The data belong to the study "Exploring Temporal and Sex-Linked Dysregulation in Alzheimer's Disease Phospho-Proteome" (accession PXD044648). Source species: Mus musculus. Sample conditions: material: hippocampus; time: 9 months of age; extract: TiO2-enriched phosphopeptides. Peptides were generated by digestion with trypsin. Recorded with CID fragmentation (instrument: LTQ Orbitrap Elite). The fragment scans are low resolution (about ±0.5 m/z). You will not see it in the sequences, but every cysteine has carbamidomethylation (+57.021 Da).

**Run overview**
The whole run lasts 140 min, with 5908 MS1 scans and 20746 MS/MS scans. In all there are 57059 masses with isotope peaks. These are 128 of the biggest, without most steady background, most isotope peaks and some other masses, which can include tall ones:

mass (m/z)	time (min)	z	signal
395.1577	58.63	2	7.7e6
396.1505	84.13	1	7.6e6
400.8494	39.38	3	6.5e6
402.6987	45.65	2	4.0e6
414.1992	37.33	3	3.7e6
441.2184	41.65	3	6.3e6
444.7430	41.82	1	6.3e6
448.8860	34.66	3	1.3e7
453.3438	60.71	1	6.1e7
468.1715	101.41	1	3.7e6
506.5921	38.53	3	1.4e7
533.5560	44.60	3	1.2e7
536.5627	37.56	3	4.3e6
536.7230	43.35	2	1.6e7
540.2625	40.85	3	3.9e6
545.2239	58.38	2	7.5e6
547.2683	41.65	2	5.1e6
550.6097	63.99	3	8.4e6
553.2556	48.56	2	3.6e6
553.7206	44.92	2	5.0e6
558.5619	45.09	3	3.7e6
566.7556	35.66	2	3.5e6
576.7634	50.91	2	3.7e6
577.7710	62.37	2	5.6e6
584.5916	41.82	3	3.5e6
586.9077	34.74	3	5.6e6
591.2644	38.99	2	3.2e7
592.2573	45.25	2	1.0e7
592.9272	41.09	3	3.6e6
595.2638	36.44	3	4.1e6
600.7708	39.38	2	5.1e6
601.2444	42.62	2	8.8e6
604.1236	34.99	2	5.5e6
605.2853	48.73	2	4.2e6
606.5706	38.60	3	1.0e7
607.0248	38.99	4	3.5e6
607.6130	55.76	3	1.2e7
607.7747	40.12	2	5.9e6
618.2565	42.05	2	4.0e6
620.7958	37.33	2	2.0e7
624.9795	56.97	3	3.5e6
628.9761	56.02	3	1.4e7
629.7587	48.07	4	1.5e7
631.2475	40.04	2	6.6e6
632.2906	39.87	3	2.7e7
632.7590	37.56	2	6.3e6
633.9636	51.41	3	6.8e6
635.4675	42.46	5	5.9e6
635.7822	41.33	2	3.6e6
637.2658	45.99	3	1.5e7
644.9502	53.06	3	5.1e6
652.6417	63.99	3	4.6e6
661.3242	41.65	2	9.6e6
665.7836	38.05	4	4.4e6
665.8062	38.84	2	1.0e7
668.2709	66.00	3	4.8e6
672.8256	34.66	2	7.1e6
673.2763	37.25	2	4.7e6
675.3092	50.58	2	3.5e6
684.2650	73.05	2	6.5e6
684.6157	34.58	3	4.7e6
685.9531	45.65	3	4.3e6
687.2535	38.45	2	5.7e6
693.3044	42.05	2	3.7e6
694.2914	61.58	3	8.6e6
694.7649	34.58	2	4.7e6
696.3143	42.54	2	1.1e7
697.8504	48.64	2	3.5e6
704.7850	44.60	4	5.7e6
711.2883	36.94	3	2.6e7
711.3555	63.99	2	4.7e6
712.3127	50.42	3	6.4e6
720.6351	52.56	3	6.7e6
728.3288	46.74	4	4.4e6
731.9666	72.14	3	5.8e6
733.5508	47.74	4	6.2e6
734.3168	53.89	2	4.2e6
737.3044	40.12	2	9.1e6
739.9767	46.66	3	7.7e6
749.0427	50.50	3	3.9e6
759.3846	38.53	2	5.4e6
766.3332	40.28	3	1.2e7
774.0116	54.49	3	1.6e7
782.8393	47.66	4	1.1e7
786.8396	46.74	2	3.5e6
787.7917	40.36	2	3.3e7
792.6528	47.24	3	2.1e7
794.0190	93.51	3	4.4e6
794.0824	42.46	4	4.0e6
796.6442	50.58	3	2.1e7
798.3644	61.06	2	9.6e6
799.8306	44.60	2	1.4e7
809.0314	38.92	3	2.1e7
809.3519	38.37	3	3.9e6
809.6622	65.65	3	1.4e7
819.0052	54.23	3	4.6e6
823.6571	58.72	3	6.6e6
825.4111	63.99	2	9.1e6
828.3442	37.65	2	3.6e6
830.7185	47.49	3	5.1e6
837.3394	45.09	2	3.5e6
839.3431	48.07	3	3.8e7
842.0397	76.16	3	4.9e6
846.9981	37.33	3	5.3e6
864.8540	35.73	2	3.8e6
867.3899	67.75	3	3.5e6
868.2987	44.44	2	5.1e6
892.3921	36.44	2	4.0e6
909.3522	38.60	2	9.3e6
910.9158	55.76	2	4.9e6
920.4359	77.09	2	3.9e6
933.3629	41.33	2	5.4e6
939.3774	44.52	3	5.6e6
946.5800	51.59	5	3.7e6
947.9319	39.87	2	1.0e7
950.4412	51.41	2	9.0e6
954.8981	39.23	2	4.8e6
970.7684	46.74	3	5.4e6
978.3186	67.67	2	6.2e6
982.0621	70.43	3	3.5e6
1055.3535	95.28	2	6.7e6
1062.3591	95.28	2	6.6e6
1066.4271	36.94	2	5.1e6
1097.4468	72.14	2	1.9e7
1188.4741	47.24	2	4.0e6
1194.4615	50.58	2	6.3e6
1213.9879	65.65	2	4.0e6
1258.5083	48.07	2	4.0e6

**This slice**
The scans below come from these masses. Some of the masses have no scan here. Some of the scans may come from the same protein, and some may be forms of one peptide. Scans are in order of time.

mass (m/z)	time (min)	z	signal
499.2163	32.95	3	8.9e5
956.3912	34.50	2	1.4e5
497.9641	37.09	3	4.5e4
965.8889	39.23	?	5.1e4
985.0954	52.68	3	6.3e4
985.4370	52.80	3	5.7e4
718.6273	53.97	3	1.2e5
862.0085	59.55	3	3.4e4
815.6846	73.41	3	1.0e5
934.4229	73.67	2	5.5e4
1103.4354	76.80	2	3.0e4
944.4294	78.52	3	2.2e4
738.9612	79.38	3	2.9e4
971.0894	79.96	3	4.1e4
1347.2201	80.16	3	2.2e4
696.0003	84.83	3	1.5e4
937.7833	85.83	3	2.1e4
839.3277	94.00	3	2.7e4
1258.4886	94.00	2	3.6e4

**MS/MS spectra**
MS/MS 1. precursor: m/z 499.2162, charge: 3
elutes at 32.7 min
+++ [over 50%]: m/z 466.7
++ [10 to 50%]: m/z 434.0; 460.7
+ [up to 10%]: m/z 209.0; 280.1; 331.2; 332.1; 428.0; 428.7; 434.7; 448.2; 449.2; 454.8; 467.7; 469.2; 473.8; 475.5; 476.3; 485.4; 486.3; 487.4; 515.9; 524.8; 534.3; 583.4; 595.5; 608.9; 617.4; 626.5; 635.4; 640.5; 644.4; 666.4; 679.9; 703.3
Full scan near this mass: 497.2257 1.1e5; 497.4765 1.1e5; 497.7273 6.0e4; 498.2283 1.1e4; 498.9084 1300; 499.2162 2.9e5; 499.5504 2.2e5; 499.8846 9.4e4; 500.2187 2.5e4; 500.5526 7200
Ranking: {"HAAPAPSAKS(+79.97)S(+79.97)PSK": "tentative, 45%", "HAAPAPS(+79.97)AKSS(+79.97)PSK": "tentative, 45%", "HAAPAPS(+79.97)AKS(+79.97)SPSK": "doubtful, 10%"}
From: Dihydropyrimidinase-related protein 1 (Crmp1, P97427)
Identified fragments for the leading candidate:
ion	m/z
y3 +PSK	331.2
y9++	524.8
y11++ +PA	608.9
y12++ +A	644.4
y13++ +A	679.9
b5	448.2
b11-H3PO4++	534.3
b13-H2O++	666.4
precursor-H3PO4+++	466.7
b5 isotope	449.2

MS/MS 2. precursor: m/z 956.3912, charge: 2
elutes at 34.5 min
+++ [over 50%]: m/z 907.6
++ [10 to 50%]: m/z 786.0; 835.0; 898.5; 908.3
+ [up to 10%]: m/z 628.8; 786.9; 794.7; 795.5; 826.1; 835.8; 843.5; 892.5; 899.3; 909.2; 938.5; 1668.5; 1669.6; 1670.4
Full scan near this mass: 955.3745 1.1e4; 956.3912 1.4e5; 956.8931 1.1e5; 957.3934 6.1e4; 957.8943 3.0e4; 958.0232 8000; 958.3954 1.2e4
Ranking: {"GNS(+79.97)PSDESEERERDPK": "doubtful, 35%", "GNSPSDES(+79.97)EERERDPK": "doubtful, 20%"}
From: Astrotactin-1 (Astn1, Q61137), if the peptide is right
Identified fragments for the leading candidate:
ion	m/z
b14	1668.5
b14-H3PO4++	786.0
precursor-H3PO4++	907.6
b14 isotope	1669.6

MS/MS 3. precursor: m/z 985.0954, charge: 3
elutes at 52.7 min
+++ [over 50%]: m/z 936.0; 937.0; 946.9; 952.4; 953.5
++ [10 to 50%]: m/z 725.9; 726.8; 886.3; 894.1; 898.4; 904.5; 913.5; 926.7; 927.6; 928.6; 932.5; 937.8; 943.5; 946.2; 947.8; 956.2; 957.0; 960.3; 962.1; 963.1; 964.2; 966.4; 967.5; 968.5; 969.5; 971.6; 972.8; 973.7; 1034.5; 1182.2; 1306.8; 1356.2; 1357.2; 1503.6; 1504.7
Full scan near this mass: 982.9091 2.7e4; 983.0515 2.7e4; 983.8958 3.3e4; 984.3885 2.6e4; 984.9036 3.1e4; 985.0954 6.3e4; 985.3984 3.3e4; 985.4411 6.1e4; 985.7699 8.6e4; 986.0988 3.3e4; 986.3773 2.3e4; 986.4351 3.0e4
Ranking: {"IEVDESNVGSSKEEPGESS(+79.97)PGDETVAPK": "leaning, 70%", "IEVDESNVGSSKEEPGES(+79.97)SPGDETVAPK": "doubtful, 20%"}
From: Zinc fingers and homeoboxes protein 1 (Zhx1, P70121)
Identified fragments for the leading candidate:
ion	m/z
y9	913.5
y14++	725.9
y18++	962.1
y20++ +GS	1034.5
y26++	1356.2
y26+++	904.5
b8	886.3
b9 +G	943.5
b14	1503.6
b17++ +PGE	894.1
y25++ or b26-H3PO4++	1306.8
precursor-H3PO4+++	952.4
b14 isotope	1504.7

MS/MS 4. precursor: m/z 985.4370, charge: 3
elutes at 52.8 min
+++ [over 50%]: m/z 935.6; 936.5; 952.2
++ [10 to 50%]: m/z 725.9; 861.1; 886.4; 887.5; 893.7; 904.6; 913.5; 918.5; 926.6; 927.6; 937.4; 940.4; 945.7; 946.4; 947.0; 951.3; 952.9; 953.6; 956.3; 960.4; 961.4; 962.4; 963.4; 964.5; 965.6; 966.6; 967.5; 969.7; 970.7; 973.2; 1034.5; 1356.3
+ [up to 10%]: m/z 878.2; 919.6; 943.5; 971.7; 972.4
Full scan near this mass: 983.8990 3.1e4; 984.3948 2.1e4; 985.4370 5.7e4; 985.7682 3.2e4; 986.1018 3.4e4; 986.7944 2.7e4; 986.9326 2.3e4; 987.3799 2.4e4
Ranking: {"IEVDESNVGSSKEEPGESS(+79.97)PGDETVAPK isolated at M+1": "leaning, 80%", "IEVDESNVGSSKEEPGES(+79.97)SPGDETVAPK isolated at M+1": "doubtful, 5%"}
From: Zinc fingers and homeoboxes protein 1 (Zhx1, P70121)
Identified fragments for the leading candidate:
ion	m/z
y9	913.5
y14++	725.9
y20++	1034.5
y26++	1356.3
y26+++	904.6
b8	886.4
b9 +G	943.5
precursor-H3PO4+++	952.2

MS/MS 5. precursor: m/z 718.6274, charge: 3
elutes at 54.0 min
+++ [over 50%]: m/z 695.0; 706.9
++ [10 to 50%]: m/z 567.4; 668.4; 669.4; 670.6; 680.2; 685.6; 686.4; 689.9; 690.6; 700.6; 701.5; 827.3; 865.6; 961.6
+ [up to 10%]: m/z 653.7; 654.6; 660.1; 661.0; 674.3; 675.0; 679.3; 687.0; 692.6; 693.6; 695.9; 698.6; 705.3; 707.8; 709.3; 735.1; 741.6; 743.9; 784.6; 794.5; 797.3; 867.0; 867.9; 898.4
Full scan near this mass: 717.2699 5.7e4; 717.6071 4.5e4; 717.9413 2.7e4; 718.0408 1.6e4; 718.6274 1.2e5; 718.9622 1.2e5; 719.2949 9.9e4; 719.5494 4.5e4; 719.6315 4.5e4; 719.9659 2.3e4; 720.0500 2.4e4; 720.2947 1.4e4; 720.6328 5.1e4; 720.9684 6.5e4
Ranking: {"LTS(+79.97)IGSDEDEETETYQEK": "tentative, 45%", "LTSIGS(+79.97)DEDEETETYQEK": "doubtful, 25%", "LT(+79.97)SIGSDEDEETETYQEK": "doubtful, 15%"}
From: Solute carrier family 12 member 6 (Slc12a6, Q924N4)
Identified fragments for the leading candidate:
ion	m/z
y4	567.4
y5 +T	668.4
y6 +E	797.3
y7 +T	898.4
y11++	700.6
y16-H2O++	961.6
b12-H2O++	670.6
b13-H3PO4++	695.0
b15-H3PO4++	827.3
precursor-H3PO4+++	686.4

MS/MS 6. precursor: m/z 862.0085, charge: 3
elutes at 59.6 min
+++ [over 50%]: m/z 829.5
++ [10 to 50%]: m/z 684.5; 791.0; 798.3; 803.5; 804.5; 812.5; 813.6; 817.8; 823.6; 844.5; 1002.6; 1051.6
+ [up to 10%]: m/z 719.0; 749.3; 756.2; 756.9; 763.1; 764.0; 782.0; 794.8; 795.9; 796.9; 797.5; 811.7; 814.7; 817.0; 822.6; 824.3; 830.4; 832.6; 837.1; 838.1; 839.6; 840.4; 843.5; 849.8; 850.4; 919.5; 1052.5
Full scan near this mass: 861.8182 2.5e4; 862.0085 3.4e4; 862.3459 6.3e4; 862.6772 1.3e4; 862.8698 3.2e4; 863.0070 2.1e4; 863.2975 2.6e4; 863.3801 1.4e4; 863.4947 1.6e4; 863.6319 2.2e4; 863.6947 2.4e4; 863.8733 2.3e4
Ranking: {"LSTT(+79.97)PS(+79.97)PTNS(+79.97)LHEDGVDDFRR": "doubtful, 20%", "LS(+79.97)TTPS(+79.97)PTNS(+79.97)LHEDGVDDFRR": "doubtful, 20%", "LST(+79.97)TPS(+79.97)PTNS(+79.97)LHEDGVDDFRR": "doubtful, 5%"}
From: TOX high mobility group box family member 4 (Tox4, Q8BU11), if the peptide is right
Identified fragments for the leading candidate:
ion	m/z
y15++	919.5
y17++ +PS(+79.97)	1051.6
b7	844.5
b13++	803.5
b15-H3PO4++	840.4
precursor-H3PO4+++	829.5

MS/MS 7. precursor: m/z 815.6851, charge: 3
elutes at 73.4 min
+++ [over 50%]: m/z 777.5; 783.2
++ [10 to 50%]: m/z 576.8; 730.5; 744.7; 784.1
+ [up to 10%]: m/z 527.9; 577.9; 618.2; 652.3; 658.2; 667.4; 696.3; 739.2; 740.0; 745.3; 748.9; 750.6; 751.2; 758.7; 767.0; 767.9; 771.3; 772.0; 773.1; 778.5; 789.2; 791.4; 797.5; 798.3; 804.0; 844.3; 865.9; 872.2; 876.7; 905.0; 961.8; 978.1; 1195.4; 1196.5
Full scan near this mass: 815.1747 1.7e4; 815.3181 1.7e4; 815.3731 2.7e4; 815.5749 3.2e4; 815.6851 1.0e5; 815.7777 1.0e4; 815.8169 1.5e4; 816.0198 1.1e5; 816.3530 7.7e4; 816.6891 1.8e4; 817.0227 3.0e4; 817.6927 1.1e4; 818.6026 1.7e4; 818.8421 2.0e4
Ranking: {"DGWNQNHFIT(+79.97)PVS(+79.97)TLERDR": "leaning, 65%", "DGWNQNHFIT(+79.97)PVST(+79.97)LERDR": "doubtful, 25%"}
From: Plakophilin-4 (Pkp4, Q68FH0)
Identified fragments for the leading candidate:
ion	m/z
y9++	576.8
y10++ +T(+79.97)	667.4
y12++ +FI	797.5
y13++ +H	865.9
y18+++	777.5
b12++	745.3
y9-H3PO4++	527.9
b10-H3PO4	1195.4
precursor-H3PO4+++	783.2
b10-H3PO4 isotope	1196.5

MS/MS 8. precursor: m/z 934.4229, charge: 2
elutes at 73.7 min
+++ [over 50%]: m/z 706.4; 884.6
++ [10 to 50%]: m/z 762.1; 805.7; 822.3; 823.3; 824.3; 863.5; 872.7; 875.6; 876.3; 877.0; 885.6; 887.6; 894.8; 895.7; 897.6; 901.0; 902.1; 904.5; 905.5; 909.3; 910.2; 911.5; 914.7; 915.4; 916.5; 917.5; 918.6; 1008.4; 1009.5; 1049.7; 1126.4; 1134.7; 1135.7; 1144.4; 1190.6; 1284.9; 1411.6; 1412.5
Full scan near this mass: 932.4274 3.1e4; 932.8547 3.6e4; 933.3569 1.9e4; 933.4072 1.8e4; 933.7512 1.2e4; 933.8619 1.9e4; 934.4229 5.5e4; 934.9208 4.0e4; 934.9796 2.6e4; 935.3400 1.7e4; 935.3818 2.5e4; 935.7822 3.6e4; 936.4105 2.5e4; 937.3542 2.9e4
Ranking: {"IDDIPGLSDTS(+79.97)PDLSSR": "tentative, 45%", "IDDIPGLSDTSPDLS(+79.97)SR": "doubtful, 5%", "IDDIPGLSDTSPDLSS(+79.97)R": "doubtful, 5%"}
From: Solute carrier family 12 member 6 (Slc12a6, Q924N4), if the peptide is right
Identified fragments for the leading candidate:
ion	m/z
y10	1144.4
y13 +PGL	1411.6
y7-H2O	823.3
y10-H2O	1126.4
b10-H2O	1009.5
y13++ or b7-H2O	706.4
y7-H2O isotope	824.3
y13 isotope	1412.5

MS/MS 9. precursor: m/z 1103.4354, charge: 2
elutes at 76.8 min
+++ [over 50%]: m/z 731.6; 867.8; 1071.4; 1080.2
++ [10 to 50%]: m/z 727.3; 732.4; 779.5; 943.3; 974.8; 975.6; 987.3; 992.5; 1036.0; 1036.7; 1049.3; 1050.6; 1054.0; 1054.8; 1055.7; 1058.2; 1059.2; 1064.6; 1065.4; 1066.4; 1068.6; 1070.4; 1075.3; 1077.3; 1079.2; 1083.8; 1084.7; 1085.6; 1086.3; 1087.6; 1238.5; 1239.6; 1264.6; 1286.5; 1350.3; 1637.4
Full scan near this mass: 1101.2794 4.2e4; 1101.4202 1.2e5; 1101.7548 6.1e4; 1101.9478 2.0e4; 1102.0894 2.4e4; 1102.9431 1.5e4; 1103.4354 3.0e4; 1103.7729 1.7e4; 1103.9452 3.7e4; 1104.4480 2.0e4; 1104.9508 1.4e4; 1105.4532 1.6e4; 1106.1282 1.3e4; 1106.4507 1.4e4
Ranking: unidentified

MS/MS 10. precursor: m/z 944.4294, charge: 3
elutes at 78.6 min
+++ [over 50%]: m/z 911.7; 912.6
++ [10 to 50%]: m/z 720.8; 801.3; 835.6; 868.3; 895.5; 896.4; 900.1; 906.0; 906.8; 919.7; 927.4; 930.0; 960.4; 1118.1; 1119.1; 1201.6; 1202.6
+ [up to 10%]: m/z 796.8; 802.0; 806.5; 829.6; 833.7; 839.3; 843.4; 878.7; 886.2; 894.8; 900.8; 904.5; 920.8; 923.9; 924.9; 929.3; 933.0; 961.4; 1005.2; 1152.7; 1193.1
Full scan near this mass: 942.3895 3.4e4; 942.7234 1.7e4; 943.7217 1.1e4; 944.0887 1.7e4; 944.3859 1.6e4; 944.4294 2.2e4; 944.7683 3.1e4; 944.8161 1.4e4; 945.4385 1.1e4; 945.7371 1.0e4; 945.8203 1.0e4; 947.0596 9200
Ranking: {"DNSIS(+79.97)PESDVDTASTISLVTGETERK": "leaning, 80%"}
From: Centrosomal protein of 170 kDa (Cep170, Q6A065), if the peptide is right
Identified fragments:
ion	m/z
y8	919.7
y15++	796.8
y19++	1005.2
y21++ +PE	1118.1
y22++ +S(+79.97)	1201.6
y24+++ +SI	868.3
y22-H3PO4++	1152.7
b9-H3PO4	927.4
precursor-H3PO4+++	911.7
y8 isotope	920.8

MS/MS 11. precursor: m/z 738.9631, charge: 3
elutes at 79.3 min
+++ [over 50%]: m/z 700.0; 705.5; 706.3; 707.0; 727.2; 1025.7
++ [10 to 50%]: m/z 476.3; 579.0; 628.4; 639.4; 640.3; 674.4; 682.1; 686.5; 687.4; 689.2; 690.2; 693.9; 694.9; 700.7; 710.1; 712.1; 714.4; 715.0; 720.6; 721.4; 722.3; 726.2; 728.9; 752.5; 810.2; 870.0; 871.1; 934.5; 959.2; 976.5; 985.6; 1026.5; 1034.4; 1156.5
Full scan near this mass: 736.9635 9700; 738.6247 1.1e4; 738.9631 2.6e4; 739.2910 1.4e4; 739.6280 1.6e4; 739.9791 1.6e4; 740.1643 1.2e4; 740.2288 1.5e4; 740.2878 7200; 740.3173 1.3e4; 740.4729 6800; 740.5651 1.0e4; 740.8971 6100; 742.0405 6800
Ranking: {"DSSS(+79.97)QENMVEDCLYETVK isolated at M+1": "doubtful, 35%", "DSS(+79.97)SQENMVEDCLYETVK isolated at M+1": "doubtful, 30%", "DS(+79.97)SSQENMVEDCLYETVK isolated at M+1": "doubtful, 25%"}
From: Phosphoprotein associated with glycosphingolipid-enriched microdomains 1 (Pag1, Q3U1F9)
Identified fragments for the leading candidate:
ion	m/z
y4	476.3
y5 +Y	639.4
y6 +L	752.5
y9 +EDC	1156.5
y9++	579.0
y10++ +V	628.4
y11++ +M	693.9
b6	714.4
b8 +NM	959.2
b14++	870.0
b15++ +E	934.5
b17++ +TV	1034.4
b7-H2O	810.2
b17-H2O++	1025.7
precursor-H3PO4+++	706.3
y5 isotope	640.3

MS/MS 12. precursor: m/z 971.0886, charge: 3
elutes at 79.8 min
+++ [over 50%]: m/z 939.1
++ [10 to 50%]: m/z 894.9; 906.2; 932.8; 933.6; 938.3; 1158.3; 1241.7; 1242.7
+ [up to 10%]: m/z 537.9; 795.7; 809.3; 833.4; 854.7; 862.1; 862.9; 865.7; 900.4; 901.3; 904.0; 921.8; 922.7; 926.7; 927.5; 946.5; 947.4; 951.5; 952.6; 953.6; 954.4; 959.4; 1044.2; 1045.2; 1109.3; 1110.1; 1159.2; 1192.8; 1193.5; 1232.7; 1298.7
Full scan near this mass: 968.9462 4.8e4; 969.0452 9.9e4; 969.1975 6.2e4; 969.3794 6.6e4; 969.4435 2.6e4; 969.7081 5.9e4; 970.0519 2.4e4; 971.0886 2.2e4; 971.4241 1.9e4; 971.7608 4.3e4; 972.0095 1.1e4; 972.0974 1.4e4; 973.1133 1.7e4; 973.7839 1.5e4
Ranking: {"DNSIS(+79.97)PESDVDTASTISLVT(+79.97)GETERK": "doubtful, 20%", "DNSIS(+79.97)PESDVDTASTISLVTGET(+79.97)ERK": "doubtful, 20%", "DNSIS(+79.97)PESDVDTAS(+79.97)TISLVTGETERK": "doubtful, 15%", "DNSIS(+79.97)PESDVDTASTIS(+79.97)LVTGETERK": "doubtful, 10%"}
From: Centrosomal protein of 170 kDa (Cep170, Q6A065), if the peptide is right
Identified fragments for the leading candidate:
ion	m/z
y21++	1158.3
y22++ +S(+79.97)	1241.7
y25+++ +NSI	932.8
y18-H3PO4++	952.6
y22-H3PO4++	1192.8
b9-H3PO4	927.5
precursor-H3PO4+++	938.3

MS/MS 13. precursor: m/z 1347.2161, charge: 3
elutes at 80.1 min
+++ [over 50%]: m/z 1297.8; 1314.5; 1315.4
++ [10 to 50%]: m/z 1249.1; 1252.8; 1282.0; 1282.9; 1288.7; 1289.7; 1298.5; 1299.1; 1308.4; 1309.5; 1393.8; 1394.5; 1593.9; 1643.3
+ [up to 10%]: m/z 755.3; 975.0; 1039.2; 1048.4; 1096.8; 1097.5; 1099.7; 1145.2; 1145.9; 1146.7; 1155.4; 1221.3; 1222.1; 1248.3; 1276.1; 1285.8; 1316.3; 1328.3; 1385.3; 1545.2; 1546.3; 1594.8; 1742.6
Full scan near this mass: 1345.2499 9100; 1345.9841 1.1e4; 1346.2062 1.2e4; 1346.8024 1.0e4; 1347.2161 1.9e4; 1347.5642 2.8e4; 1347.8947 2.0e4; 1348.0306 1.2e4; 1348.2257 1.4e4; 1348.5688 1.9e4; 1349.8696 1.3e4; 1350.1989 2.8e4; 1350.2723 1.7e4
Ranking: unidentified

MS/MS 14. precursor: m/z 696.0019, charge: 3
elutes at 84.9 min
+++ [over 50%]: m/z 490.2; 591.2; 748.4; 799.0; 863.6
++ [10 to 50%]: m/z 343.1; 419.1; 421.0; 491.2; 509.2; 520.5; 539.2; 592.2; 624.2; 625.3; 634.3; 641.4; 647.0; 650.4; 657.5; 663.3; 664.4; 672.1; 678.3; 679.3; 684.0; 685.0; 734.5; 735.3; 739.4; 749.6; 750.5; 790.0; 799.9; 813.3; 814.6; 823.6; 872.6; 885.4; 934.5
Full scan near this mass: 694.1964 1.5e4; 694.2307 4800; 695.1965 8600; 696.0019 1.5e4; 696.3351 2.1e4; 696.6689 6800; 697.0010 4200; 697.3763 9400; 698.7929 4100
Ranking: {"KGSIS(+79.97)DGSNILDEVTFPAR": "doubtful, 35%", "KGS(+79.97)ISDGSNILDEVTFPAR": "doubtful, 35%", "KGSISDGS(+79.97)NILDEVTFPAR": "doubtful, 20%"}
From: Membrane protein MLC1 (Mlc1, Q8VHK5)
Identified fragments for the leading candidate:
ion	m/z
y3 +PAR	343.1
y4 +F	490.2
y5 +T	591.2
y8 +DEV	934.5
b10++	520.5
b12++ +LD	634.3
b14++ +EV	748.4
b15++ +T	799.0
b16++ +F	872.6
b12-H2O++	625.3
b15-H2O++	790.0
b16-H3PO4++	823.6
precursor-H3PO4+++	663.3
y5 isotope	592.2

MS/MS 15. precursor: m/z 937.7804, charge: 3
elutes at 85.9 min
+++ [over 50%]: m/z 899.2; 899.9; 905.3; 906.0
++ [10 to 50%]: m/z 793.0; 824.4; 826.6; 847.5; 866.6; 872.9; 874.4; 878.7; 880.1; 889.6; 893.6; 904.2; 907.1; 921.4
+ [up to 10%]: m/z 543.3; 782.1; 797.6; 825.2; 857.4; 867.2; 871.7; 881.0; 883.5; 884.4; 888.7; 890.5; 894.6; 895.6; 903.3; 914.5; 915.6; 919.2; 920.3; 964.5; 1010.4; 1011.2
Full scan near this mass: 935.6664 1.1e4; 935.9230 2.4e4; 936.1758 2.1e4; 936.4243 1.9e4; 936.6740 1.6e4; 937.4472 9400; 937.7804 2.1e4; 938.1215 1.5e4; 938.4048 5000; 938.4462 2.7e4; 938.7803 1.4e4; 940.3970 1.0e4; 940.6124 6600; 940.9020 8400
Ranking: {"S(+79.97)SSLGNS(+79.97)PDRGPLRPFVPEQELLR": "doubtful, 20%", "SSS(+79.97)LGNS(+79.97)PDRGPLRPFVPEQELLR": "doubtful, 15%", "SS(+79.97)SLGNS(+79.97)PDRGPLRPFVPEQELLR": "doubtful, 15%", "S(+79.97)SS(+79.97)LGNSPDRGPLRPFVPEQELLR": "doubtful, 5%"}
From: Alpha-tubulin N-acetyltransferase 1 (Atat1, Q8K341), if the peptide is right
Identified fragments for the leading candidate:
ion	m/z
y13++	797.6
y15++ +RG	904.2
y21+++	824.4
b23+++	880.1
b16-H2O++	906.0
b14++ or b7	793.0
precursor-H3PO4+++	905.3

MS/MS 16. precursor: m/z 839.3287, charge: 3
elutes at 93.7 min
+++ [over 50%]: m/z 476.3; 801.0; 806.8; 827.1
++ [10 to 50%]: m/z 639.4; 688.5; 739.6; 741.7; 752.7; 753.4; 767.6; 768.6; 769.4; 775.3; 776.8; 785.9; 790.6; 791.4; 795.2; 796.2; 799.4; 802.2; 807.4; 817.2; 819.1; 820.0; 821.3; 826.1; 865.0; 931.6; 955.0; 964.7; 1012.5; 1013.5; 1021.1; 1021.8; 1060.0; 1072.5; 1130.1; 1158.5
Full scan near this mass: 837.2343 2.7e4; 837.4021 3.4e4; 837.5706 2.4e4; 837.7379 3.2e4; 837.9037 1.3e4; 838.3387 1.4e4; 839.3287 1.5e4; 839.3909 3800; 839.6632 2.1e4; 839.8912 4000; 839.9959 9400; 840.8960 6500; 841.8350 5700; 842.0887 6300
Ranking: {"(+42.01)-ASGDDS(+79.97)PIFEDDES(+79.97)PLYSLEK": "fairly confident, 85%", "(+42.01)-AS(+79.97)GDDSPIFEDDES(+79.97)PLYSLEK": "doubtful, 10%"}
From: Fas apoptotic inhibitory molecule 1 (Faim, D3Z3C1)
Identified fragments for the leading candidate:
ion	m/z
y4	476.3
y5 +Y	639.4
y6 +L	752.7
y11++	688.5
y15++	931.6
y18++ +DDS(+79.97)	1130.1
b9	1012.5
b17++	1021.1
b8-H3PO4	767.6
y19++ or b11-H3PO4	1158.5
precursor-H3PO4+++	806.8

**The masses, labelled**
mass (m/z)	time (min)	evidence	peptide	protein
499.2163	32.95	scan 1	HAAPAPSAKS(+79.97)S(+79.97)PSK (site uncertain)	Crmp1
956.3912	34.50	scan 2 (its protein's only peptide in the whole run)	GNS(+79.97)PSDESEERERDPK (only a guess)	Astn1, if the peptide is right (rests on one peptide)
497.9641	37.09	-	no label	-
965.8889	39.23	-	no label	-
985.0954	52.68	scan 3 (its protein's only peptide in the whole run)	IEVDESNVGSSKEEPGESS(+79.97)PGDETVAPK (site uncertain)	Zhx1 (rests on one peptide)
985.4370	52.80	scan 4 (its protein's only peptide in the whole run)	IEVDESNVGSSKEEPGESS(+79.97)PGDETVAPK isolated at M+1 (site uncertain)	Zhx1 (rests on one peptide)
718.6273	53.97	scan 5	LTS(+79.97)IGSDEDEETETYQEK (site uncertain)	Slc12a6
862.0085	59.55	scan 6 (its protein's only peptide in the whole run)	LSTT(+79.97)PS(+79.97)PTNS(+79.97)LHEDGVDDFRR (only a guess)	Tox4, if the peptide is right (rests on one peptide)
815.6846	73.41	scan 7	DGWNQNHFIT(+79.97)PVS(+79.97)TLERDR (site uncertain)	Pkp4
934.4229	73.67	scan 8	IDDIPGLSDTS(+79.97)PDLSSR (only a guess)	Slc12a6, if the peptide is right
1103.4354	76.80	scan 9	no label	-
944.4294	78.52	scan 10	DNSIS(+79.97)PESDVDTASTISLVTGETERK (uncertain)	Cep170, if the peptide is right
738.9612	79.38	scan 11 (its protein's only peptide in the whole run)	DSSS(+79.97)QENMVEDCLYETVK isolated at M+1 (site uncertain)	Pag1 (rests on one peptide)
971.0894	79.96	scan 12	DNSIS(+79.97)PESDVDTASTISLVT(+79.97)GETERK (only a guess)	Cep170, if the peptide is right
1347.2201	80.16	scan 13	no label	-
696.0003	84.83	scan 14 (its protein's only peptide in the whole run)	KGSIS(+79.97)DGSNILDEVTFPAR (site uncertain)	Mlc1 (rests on one peptide)
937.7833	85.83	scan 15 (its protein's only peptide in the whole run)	S(+79.97)SSLGNS(+79.97)PDRGPLRPFVPEQELLR (only a guess)	Atat1, if the peptide is right (rests on one peptide)
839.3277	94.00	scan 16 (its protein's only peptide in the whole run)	(+42.01)-ASGDDS(+79.97)PIFEDDES(+79.97)PLYSLEK (site uncertain)	Faim (rests on one peptide)
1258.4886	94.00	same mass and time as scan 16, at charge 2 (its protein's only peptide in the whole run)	(+42.01)-ASGDDS(+79.97)PIFEDDES(+79.97)PLYSLEK (site uncertain)	Faim (rests on one peptide)